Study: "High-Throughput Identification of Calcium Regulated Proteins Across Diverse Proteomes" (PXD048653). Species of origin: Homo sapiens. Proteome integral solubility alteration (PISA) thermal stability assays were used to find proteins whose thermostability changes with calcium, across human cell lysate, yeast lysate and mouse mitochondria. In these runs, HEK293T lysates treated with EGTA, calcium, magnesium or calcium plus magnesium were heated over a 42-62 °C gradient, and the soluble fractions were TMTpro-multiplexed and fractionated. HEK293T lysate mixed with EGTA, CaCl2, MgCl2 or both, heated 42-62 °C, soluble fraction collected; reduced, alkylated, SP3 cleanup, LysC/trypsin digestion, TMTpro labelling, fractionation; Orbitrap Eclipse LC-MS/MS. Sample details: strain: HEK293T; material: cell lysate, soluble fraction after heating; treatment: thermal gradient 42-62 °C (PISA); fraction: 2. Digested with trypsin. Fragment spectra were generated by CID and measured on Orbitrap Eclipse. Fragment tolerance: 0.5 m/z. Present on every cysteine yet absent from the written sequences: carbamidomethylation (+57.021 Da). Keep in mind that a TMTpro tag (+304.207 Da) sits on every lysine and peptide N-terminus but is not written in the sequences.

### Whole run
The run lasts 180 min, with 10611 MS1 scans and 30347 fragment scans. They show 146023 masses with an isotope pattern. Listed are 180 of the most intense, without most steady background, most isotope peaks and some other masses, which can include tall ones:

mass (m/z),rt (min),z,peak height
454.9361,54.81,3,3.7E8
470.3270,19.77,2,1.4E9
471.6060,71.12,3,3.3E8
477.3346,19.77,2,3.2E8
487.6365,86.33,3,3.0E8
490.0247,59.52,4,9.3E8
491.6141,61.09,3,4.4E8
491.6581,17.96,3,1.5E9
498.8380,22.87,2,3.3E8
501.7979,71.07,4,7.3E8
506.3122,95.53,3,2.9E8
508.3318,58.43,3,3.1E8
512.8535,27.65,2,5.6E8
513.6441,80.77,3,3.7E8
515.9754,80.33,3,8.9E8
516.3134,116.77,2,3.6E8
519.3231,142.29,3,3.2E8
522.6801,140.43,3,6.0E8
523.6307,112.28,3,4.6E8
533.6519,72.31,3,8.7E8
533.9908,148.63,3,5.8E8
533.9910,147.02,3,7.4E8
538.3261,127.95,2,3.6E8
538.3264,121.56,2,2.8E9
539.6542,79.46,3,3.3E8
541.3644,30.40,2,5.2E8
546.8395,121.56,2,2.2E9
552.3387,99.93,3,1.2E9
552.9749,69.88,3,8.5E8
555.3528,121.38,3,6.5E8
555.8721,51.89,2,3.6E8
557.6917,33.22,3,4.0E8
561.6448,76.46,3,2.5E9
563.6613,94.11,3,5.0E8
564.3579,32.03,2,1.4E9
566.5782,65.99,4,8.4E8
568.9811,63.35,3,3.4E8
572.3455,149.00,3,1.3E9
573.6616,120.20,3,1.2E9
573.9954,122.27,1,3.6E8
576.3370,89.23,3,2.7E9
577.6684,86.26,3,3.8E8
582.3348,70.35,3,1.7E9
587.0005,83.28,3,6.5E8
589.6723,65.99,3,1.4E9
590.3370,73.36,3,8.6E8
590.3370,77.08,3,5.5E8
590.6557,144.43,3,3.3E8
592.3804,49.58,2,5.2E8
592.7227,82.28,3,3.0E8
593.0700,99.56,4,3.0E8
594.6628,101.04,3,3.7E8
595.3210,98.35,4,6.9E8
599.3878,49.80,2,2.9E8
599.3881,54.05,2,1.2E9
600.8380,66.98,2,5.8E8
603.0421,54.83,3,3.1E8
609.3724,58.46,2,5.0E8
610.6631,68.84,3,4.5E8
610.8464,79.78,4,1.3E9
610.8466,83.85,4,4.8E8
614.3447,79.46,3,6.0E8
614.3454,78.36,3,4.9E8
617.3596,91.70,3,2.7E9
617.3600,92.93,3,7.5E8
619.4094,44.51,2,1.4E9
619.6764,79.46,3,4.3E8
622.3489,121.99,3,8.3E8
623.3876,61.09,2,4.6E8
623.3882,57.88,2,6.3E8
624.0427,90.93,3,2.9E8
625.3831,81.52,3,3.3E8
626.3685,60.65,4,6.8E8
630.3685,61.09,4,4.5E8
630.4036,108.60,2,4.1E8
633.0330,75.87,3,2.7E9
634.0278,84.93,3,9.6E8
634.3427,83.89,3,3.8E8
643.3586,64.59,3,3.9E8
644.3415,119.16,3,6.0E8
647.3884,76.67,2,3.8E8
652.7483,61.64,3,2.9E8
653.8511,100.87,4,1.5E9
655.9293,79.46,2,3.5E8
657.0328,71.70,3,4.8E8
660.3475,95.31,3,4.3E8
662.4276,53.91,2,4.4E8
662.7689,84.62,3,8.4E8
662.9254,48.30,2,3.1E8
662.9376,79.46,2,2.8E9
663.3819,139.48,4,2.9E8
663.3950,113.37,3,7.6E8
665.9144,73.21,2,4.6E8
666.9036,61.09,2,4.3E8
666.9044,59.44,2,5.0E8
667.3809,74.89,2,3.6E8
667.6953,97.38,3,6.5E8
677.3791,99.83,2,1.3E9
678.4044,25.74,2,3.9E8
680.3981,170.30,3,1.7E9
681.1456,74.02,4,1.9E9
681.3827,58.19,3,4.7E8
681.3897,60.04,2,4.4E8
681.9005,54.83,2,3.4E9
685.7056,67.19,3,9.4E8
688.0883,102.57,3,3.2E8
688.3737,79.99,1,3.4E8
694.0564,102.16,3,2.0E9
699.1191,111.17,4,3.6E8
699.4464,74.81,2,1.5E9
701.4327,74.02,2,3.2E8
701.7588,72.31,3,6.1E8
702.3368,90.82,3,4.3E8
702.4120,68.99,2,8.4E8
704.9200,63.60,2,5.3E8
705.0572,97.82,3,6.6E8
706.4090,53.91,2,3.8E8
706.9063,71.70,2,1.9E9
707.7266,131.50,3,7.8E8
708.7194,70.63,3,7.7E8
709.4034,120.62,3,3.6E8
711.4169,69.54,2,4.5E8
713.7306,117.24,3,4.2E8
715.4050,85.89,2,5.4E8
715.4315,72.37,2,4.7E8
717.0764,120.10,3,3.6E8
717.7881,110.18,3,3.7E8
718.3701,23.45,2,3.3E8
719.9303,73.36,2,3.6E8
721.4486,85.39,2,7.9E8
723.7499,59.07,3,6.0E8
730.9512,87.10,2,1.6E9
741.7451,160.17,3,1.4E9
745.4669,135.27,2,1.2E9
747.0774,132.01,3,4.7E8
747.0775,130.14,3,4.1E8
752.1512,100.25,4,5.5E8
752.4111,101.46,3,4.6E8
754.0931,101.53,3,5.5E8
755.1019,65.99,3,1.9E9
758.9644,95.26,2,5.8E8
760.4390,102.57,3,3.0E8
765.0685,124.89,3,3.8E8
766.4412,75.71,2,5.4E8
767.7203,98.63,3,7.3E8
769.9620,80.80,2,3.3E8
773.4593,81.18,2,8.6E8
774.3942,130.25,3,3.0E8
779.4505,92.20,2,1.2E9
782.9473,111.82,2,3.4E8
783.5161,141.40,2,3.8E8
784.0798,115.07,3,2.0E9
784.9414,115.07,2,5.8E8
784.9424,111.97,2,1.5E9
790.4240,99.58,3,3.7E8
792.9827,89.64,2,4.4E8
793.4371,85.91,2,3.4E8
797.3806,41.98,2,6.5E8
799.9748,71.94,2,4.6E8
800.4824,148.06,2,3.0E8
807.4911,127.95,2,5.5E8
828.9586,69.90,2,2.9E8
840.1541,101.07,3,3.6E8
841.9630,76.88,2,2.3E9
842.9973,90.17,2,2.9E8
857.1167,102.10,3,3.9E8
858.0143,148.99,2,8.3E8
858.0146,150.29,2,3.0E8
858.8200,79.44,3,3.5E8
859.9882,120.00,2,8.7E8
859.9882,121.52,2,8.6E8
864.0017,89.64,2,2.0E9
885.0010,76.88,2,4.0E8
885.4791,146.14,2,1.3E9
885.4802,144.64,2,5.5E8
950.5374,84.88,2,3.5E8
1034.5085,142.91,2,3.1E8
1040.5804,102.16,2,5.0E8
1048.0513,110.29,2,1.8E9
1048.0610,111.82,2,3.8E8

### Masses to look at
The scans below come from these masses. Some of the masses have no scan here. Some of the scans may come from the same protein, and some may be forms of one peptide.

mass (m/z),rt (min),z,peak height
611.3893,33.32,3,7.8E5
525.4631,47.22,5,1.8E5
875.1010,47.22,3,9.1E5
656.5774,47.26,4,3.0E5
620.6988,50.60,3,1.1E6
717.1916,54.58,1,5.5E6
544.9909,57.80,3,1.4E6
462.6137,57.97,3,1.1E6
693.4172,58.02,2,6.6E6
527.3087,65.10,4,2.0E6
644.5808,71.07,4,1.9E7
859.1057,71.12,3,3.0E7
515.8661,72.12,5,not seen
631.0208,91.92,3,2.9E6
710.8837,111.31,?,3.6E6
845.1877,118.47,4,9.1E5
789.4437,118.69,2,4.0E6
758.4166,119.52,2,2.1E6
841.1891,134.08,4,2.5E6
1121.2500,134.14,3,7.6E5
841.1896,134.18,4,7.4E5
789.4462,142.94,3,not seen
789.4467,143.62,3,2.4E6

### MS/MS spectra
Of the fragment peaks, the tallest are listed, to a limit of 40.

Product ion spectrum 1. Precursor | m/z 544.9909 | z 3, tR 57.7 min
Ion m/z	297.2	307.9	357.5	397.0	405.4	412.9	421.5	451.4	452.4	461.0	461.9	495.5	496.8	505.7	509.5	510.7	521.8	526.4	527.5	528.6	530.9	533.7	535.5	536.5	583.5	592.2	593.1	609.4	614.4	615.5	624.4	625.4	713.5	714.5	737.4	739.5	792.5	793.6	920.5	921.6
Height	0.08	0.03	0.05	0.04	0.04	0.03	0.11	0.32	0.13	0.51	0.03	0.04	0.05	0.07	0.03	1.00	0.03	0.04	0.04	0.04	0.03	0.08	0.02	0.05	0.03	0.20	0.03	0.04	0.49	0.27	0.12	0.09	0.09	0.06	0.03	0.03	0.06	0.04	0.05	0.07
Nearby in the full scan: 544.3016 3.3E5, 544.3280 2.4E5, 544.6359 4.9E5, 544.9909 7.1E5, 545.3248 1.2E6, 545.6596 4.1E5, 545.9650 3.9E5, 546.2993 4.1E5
Assigned peaks: 451.4 = y1; 614.4 = y2; 713.5 = y3; 421.5 = y4^2+; 624.4 = b3; 792.5 = b5; 920.5 = b6; 461.0 = b6^2+; 510.7 = b7^2+; 592.2 = b8^2+; 452.4 = y1 M+1
Candidates:
* VGYPAQVYK (prob. 99%)
From: Signal-induced proliferation-associated 1-like protein 3 (SIPA1L3, O60292)

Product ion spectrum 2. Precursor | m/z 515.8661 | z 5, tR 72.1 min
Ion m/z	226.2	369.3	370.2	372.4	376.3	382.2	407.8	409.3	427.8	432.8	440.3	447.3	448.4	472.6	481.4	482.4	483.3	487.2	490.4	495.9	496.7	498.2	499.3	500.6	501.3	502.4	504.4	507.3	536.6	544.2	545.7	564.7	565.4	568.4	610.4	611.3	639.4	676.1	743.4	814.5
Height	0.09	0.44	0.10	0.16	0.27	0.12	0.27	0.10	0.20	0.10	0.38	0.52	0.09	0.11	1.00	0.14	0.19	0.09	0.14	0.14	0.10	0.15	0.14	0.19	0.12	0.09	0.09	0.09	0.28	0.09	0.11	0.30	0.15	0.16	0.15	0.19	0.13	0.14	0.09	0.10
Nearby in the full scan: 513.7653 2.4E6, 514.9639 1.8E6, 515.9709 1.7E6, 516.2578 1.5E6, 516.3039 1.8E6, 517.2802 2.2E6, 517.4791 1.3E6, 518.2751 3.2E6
Assigned peaks: 369.3 = y3; 440.3 = y4; 568.4 = y5; 639.4 = y6; 432.8 = y8^2+; 481.4 = y9^2+; 610.4 = y11^2+; 676.1 = y12^2+; 376.3 = b1; 447.3 = b2; 814.5 = b6; 490.4 = a3; 743.4 = b12^2+ or b5; 370.2 = y3 M+1; 448.4 = b2 M+1
Candidates:
* AAAPQAWAGPMEEPPQAQAPPR (prob. 99%)
From: Drebrin (DBN1, Q16643)

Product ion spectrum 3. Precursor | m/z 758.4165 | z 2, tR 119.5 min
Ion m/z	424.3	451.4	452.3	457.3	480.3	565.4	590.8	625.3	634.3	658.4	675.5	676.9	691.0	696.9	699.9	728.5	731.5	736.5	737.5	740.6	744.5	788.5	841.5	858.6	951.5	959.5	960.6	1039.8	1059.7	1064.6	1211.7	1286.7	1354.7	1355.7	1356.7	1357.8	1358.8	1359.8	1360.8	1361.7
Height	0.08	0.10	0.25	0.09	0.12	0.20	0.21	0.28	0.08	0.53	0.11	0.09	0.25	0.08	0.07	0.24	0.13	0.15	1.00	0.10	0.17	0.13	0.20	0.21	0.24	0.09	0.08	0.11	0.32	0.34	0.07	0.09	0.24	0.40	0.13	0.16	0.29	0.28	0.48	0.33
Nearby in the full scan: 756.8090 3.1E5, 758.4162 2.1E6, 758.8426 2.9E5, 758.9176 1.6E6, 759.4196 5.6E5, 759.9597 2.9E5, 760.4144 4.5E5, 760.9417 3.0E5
Assigned peaks: 457.3 = y4; 675.5 = y5; 788.5 = y6; 951.5 = y7; 1064.6 = y8; 452.3 = b1; 565.4 = b2; 728.5 = b3; 841.5 = b4; 1059.7 = b5; 658.4 = y5-17; 424.3 = a1
Candidates:
* FLYIW[+31.9898]PNAR (prob. 90%)
From: Methylcrotonoyl-CoA carboxylase beta chain, mitochondrial (MCCC2, Q9HCC0)

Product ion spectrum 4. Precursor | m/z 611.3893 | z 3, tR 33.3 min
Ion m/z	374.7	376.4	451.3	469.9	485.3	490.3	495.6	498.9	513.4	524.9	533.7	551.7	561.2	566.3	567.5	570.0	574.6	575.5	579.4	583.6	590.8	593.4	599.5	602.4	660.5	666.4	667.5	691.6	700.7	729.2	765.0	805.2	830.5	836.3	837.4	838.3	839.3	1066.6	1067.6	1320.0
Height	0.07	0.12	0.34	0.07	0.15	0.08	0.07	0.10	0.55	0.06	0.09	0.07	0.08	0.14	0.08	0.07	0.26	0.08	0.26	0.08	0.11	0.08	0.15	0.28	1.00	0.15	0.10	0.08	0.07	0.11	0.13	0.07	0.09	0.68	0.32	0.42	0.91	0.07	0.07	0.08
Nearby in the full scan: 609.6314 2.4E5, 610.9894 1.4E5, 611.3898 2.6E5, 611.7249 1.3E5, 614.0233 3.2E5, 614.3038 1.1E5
Assigned peaks: 451.3 = y1; 498.9 = y3^2+; 1320.0 = y6; 660.5 = y6^2+; 729.2 = y7^2+; 376.4 = b1; 513.4 = b2; 836.3 = b5; 691.6 = b7^2+; 485.3 = a2; 837.4 = b5 M+1
Candidates:
* AHPPELKK (prob. 90%)
From: Putative small nuclear ribonucleoprotein G-like protein 15 (SNRPGP15, A8MWD9) (or a close relative)

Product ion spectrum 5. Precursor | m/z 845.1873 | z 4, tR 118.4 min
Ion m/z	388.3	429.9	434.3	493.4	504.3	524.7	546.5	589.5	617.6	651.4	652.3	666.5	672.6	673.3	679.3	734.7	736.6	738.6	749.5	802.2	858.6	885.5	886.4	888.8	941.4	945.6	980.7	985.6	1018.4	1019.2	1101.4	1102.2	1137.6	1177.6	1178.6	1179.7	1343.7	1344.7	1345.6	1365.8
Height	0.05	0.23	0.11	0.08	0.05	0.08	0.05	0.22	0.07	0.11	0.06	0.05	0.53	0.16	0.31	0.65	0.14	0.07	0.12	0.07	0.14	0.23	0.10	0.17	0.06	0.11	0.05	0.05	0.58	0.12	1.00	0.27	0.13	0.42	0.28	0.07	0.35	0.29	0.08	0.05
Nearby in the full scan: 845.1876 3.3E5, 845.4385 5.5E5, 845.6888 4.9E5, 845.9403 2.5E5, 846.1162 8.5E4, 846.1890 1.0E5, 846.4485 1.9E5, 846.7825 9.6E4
Assigned peaks: 985.6 = y9; 493.4 = y9^2+; 1343.7 = y13; 672.6 = y13^2+; 888.8 = y14^2+; 980.7 = y16^2+; 1101.4 = y19^2+; 734.7 = y19^3+; 504.3 = b2; 651.4 = b3; 738.6 = b4; 885.5 = b5; 1177.6 = b7; 589.5 = b7^2+; 666.5 = b9^2+; 1018.4 = b13^2+; 652.3 = b3 M+1; 886.4 = b5 M+1; 1178.6 = b7 M+1; 1344.7 = y13 M+1
Candidates:
* QAFSM[+15.9949]YEPGSALKPFGGPPGDELTTR (prob. 90%)
From: ARF GTPase-activating protein GIT1 (GIT1, Q9Y2X7)

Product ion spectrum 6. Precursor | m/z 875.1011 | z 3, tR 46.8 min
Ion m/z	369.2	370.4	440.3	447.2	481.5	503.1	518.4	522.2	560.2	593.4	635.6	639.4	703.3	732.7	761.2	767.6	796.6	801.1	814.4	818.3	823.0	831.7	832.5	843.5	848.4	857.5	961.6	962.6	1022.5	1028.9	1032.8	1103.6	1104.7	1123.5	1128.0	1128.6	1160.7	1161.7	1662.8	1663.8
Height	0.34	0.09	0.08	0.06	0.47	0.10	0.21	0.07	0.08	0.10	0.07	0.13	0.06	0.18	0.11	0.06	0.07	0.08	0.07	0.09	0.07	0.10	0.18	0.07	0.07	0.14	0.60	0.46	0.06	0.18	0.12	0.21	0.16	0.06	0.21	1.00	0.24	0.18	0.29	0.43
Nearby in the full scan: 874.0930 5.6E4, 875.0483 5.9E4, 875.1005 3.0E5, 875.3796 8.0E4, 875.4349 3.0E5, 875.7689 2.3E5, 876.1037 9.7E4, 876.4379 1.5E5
Relative to scan 2, this peptide measures about 47.99 Da heavier. Recurring here: that scan's b2, b6, y3, y4, y6 and y9^2+.
Assigned peaks: 369.2 = y3; 440.3 = y4; 639.4 = y6; 961.6 = y9; 481.5 = y9^2+; 732.7 = y13^2+; 761.2 = y14^2+; 447.2 = b2; 518.4 = b3; 814.4 = b6; 1032.8 = b7; 1103.6 = b8; 1160.7 = b9; 703.3 = b11^2+; 1662.8 = b13; 831.7 = b13^2+; 1028.9 = b17^2+; 1128.0 = b19^2+; 823.0 = b13-18^2+; 370.4 = y3 M+1; 962.6 = y9 M+1; 1104.7 = b8 M+1; 1161.7 = b9 M+1
Candidates:
* AAAPQAW[+31.9898]AGPM[+15.9949]EEPPQAQAPPR (prob. 85%)
From: Drebrin (DBN1, Q16643)

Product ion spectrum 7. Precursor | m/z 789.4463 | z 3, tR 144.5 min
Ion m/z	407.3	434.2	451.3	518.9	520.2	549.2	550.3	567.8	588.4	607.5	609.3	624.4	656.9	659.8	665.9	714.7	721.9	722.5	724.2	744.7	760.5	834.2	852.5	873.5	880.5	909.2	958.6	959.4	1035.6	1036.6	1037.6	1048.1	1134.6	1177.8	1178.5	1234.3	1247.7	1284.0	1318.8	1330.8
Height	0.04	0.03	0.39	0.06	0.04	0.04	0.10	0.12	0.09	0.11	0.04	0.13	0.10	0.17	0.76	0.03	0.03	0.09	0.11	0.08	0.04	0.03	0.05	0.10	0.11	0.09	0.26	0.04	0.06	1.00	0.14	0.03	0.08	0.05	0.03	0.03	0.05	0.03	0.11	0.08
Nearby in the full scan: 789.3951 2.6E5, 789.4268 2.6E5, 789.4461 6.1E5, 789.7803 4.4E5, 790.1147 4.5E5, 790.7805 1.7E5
Assigned peaks: 451.3 = y1; 550.3 = y2; 607.5 = y3; 722.5 = y4; 1330.8 = y10; 665.9 = y10^2+; 760.5 = b4; 873.5 = b5; 1036.6 = b6; 518.9 = b6^2+; 880.5 = b13^2+; 909.2 = b14^2+; 958.6 = b15^2+; 434.2 = y1-17; 656.9 = y10-18^2+; 721.9 = b10-18^2+; 1037.6 = b6 M+1
Candidates:
* LMPNLYPPETIADGVK (prob. 99%)
From: Serine racemase (SRR, Q9GZT4)

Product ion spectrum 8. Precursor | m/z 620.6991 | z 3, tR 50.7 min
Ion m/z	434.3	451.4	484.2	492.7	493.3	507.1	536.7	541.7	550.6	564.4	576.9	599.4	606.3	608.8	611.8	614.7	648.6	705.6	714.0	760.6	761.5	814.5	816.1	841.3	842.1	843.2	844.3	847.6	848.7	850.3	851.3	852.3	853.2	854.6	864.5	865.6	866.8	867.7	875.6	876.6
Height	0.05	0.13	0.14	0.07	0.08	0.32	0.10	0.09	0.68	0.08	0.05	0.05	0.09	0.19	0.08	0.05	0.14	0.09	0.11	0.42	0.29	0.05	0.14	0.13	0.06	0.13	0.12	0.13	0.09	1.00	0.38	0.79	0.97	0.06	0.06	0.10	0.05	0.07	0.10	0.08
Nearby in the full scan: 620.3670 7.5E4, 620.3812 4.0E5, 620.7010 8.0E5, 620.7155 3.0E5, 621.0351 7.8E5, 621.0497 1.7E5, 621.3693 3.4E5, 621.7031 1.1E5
Assigned peaks: 550.6 = y6^2+; 714.0 = y9^2+; 434.3 = b1
Candidates:
* ETLLQSYNKR (prob. 45%)
* AKGM[+15.9949]SFYK (prob. 10%)
Another sequence also explains some of the peaks.
From: Mediator of RNA polymerase II transcription subunit 22 (MED22, Q15528), if the peptide is right

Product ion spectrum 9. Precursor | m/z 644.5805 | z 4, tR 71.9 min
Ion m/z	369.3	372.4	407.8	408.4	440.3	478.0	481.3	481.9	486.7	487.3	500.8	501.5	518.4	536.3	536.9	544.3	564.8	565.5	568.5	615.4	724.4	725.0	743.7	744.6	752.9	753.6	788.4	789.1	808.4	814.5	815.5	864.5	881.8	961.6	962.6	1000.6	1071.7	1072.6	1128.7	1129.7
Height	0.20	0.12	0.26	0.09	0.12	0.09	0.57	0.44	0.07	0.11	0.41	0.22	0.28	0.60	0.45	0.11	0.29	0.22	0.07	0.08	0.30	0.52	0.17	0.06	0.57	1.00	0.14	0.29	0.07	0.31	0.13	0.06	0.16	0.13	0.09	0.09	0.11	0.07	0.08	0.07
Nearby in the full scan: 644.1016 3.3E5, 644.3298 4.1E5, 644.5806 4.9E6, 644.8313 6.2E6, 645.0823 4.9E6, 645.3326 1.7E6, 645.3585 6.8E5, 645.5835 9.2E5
Same neutral mass as scan 2, at another charge and at about the same time. Recurring here: that scan's b6, y3, y4, y5 and y9^2+.
Assigned peaks: 369.3 = y3; 440.3 = y4; 568.5 = y5; 864.5 = y8; 961.6 = y9; 481.3 = y9^2+; 724.4 = y13^2+; 752.9 = y14^2+; 788.4 = y15^2+; 881.8 = y16^2+; 518.4 = b3; 615.4 = b4; 372.4 = b5^2+; 814.5 = b6; 407.8 = b6^2+; 1000.6 = b7; 500.8 = b7^2+; 1071.7 = b8; 536.3 = b8^2+; 1128.7 = b9; 564.8 = b9^2+; 743.7 = b12^2+; 815.5 = b6 M+1; 962.6 = y9 M+1; 1129.7 = b9 M+1
Candidates:
* AAAPQAWAGPMEEPPQAQAPPR (prob. 99%)
From: Drebrin (DBN1, Q16643)

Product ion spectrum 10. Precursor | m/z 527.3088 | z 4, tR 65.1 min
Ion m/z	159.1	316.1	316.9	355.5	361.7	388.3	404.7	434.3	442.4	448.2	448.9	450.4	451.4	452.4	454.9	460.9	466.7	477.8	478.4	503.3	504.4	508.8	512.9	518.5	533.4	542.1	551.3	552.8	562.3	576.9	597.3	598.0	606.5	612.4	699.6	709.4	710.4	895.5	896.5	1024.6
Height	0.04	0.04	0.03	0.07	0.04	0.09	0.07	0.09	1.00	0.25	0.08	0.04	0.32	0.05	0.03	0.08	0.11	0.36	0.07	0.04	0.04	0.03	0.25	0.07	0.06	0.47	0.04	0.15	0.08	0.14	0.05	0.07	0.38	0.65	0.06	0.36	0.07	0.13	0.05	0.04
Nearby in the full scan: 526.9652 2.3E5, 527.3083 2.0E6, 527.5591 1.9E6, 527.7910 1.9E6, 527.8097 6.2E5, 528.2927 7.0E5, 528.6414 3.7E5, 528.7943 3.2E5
Assigned peaks: 451.4 = y1; 442.4 = y2^2+; 477.8 = y3^2+; 542.1 = y4^2+; 606.5 = y5^2+; 699.6 = y6^2+; 466.7 = y6^3+; 434.3 = b1; 562.3 = b2; 709.4 = b3; 895.5 = b4; 448.2 = b4^2+; 1024.6 = b5; 512.9 = b5^2+; 576.9 = b6^2+; 612.4 = b7^2+; 159.1 = immonium W; 452.4 = y1 M+1; 710.4 = b3 M+1; 896.5 = b4 M+1
Candidates:
* EQFWEQAKK (prob. 99%)
From: Drebrin (DBN1, Q16643)

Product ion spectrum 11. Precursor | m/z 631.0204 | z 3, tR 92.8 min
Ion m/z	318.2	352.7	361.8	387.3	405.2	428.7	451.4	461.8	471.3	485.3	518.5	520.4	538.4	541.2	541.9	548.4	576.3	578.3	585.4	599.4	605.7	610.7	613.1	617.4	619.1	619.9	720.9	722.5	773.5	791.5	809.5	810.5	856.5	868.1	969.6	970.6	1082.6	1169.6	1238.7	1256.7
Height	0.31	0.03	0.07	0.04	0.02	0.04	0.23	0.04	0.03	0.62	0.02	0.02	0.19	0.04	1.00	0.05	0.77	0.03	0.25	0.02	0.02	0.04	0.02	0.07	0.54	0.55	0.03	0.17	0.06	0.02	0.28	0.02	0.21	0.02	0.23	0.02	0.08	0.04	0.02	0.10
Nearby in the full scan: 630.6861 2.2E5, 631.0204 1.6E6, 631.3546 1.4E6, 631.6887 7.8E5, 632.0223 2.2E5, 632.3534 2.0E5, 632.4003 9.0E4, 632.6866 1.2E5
Assigned peaks: 451.4 = y1; 538.4 = y2; 318.2 = y3^2+; 722.5 = y4; 361.8 = y4^2+; 809.5 = y5; 405.2 = y5^2+; 461.8 = y6^2+; 518.5 = y7^2+; 578.3 = b3; 856.5 = b5; 969.6 = b6; 485.3 = b6^2+; 1082.6 = b7; 541.9 = b7^2+; 1169.6 = b8; 585.4 = b8^2+; 1256.7 = b9; 720.9 = b11^2+; 520.4 = y2-18; 617.4 = y3-18; 791.5 = y5-18; 1238.7 = b9-18; 619.9 = b9-18^2+; 576.3 = y8^2+ or b8-18^2+; 810.5 = y5 M+1; 970.6 = b6 M+1
Candidates:
* AAMYDIISSPSK (prob. 99%)
From: Nipped-B-like protein (NIPBL, Q6KC79)

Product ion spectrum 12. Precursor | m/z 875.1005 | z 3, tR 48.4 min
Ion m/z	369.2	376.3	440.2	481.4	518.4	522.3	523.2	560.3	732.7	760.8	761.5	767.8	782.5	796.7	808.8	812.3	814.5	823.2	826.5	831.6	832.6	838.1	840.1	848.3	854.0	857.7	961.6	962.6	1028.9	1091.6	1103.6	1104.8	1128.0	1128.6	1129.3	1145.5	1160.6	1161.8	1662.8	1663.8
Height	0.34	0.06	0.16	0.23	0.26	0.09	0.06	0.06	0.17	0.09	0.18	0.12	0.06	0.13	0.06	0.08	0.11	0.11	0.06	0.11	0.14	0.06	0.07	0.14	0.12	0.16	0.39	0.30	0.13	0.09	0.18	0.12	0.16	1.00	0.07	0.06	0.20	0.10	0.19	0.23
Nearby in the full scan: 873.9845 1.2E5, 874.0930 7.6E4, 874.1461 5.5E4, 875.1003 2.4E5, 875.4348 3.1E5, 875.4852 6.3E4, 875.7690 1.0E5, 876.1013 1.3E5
Assigned peaks: 369.2 = y3; 440.2 = y4; 961.6 = y9; 481.4 = y9^2+; 732.7 = y13^2+; 760.8 = y14^2+; 796.7 = y15^2+; 376.3 = b1; 518.4 = b3; 814.5 = b6; 1103.6 = b8; 1160.6 = b9; 767.8 = b12^2+; 1662.8 = b13; 1028.9 = b17^2+; 1128.0 = b19^2+; 823.2 = b13-18^2+; 962.6 = y9 M+1; 1104.8 = b8 M+1; 1161.8 = b9 M+1; 1663.8 = b13 M+1
Candidates:
* AAAPQAW[+31.9898]AGPM[+15.9949]EEPPQAQAPPR (prob. 35%)
From: Drebrin (DBN1, Q16643), if the peptide is right

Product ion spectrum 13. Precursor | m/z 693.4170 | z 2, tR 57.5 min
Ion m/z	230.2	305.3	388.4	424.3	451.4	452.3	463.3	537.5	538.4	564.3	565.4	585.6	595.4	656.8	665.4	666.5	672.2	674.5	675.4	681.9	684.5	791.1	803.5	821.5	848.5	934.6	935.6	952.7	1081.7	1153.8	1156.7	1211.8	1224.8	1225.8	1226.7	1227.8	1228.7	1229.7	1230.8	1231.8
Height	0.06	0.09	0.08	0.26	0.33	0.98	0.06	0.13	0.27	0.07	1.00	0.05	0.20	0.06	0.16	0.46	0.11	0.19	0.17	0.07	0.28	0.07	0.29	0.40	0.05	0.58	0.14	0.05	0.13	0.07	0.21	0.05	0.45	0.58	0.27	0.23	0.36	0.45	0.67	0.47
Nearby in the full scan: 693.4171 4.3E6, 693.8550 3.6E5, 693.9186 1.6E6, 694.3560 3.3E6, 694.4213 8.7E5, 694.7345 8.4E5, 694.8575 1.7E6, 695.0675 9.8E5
Assigned peaks: 451.4 = y1; 538.4 = y2; 595.4 = y3; 821.5 = y5; 934.6 = y6; 452.3 = b1; 565.4 = b2; 848.5 = b5; 674.5 = y4-18; 803.5 = y5-18; 424.3 = a1; 537.5 = a2; 666.5 = a3; 684.5 = prec-18^2+
Candidates:
* FLEPGSK (prob. 95%)
From: Glutathione S-transferase A4 (GSTA4, O15217)

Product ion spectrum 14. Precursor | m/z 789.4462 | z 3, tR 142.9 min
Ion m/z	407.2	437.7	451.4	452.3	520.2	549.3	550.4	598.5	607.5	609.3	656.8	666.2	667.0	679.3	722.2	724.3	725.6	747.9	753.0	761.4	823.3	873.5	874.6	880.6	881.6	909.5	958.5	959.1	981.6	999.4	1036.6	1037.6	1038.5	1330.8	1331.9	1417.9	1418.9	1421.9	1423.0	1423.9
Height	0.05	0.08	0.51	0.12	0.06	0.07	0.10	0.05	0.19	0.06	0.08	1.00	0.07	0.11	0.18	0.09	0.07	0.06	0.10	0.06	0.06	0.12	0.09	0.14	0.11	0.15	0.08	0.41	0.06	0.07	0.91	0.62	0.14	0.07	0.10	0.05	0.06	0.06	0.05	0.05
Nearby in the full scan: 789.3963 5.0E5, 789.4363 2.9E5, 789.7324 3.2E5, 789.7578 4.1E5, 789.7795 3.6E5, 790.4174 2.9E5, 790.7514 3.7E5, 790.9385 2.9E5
The same precursor as scan 7, but 2 min earlier. Shared peaks include that scan's b6, b13^2+, b15^2+, y1, y2, y3, y10 and y10^2+.
Assigned peaks: 451.4 = y1; 550.4 = y2; 607.5 = y3; 1330.8 = y10; 666.2 = y10^2+; 549.3 = b2; 873.5 = b5; 1036.6 = b6; 880.6 = b13^2+; 958.5 = b15^2+; 656.8 = y10-18^2+; 452.3 = y1 M+1; 1037.6 = b6 M+1
Candidates:
* LMPNLYPPETIADGVK (prob. 90%)
From: Serine racemase (SRR, Q9GZT4)

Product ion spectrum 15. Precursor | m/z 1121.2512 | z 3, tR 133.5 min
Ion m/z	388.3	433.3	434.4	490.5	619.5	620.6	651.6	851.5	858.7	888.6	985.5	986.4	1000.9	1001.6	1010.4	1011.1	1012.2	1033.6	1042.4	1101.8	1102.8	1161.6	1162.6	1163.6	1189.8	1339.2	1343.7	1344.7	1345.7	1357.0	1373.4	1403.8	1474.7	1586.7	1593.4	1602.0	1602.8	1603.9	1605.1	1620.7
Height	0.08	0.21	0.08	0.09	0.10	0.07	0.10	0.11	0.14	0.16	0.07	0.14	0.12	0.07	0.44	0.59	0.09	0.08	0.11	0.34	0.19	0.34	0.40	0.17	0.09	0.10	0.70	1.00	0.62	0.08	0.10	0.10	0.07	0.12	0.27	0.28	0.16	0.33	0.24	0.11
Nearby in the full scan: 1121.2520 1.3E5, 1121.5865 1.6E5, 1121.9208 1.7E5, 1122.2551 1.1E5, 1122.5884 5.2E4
Relative to scan 5, the neutral mass is about 15.99 Da lighter. Shared peaks include scan 5's b3, y9 and y13. Moved by the same mass, divided by the ion's charge: that scan's b7 to 1161.6, b13^2+ to 1010.4.
Assigned peaks: 490.5 = y4; 619.5 = y5; 985.5 = y9; 1042.4 = y10; 1343.7 = y13; 433.3 = b1; 651.6 = b3; 1161.6 = b7; 1586.7 = b12; 1010.4 = b13^2+; 851.5 = b5-18; 1000.9 = b13-18^2+; 888.6 = y8 or y14^2+; 434.4 = b1 M+1
Candidates:
* QAFSMYEPGSALKPFGGPPGDELTTR (prob. 90%)
From: ARF GTPase-activating protein GIT1 (GIT1, Q9Y2X7)

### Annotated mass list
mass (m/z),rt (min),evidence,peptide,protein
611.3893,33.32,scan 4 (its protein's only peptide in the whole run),AHPPELKK,SNRPGP15 (or a close relative) (rests on one peptide)
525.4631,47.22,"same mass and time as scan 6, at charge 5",AAAPQAW[+31.9898]AGPM[+15.9949]EEPPQAQAPPR,DBN1
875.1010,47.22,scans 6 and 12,AAAPQAW[+31.9898]AGPM[+15.9949]EEPPQAQAPPR,DBN1
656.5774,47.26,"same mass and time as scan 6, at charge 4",AAAPQAW[+31.9898]AGPM[+15.9949]EEPPQAQAPPR,DBN1
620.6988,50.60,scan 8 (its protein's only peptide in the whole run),ETLLQSYNKR (only a guess),"MED22, if the peptide is right (rests on one peptide)"
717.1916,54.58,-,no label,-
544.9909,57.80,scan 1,VGYPAQVYK,SIPA1L3
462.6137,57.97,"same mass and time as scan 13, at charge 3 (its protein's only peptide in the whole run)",FLEPGSK,GSTA4 (rests on one peptide)
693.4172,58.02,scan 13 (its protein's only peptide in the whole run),FLEPGSK,GSTA4 (rests on one peptide)
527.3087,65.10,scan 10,EQFWEQAKK,DBN1
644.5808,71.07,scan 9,AAAPQAWAGPMEEPPQAQAPPR,DBN1
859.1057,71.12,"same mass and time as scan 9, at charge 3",AAAPQAWAGPMEEPPQAQAPPR,DBN1
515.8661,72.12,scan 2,AAAPQAWAGPMEEPPQAQAPPR,DBN1
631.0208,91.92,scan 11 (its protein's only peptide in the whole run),AAMYDIISSPSK,NIPBL (rests on one peptide)
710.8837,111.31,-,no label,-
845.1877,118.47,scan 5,QAFSM[+15.9949]YEPGSALKPFGGPPGDELTTR,GIT1
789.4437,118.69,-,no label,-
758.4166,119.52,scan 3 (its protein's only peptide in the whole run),FLYIW[+31.9898]PNAR,MCCC2 (rests on one peptide)
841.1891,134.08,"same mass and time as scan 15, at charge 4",QAFSMYEPGSALKPFGGPPGDELTTR,GIT1
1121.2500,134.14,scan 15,QAFSMYEPGSALKPFGGPPGDELTTR,GIT1
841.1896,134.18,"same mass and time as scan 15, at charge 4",QAFSMYEPGSALKPFGGPPGDELTTR,GIT1
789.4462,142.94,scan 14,LMPNLYPPETIADGVK,SRR
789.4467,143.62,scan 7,LMPNLYPPETIADGVK,SRR

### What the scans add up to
- Scans 2, 6, 9 and 10: 2 peptides of Drebrin (DBN1, Q16643). These scans cover residues 178-186 and 391-412 of its 649 residues. Scan 12 may belong here too.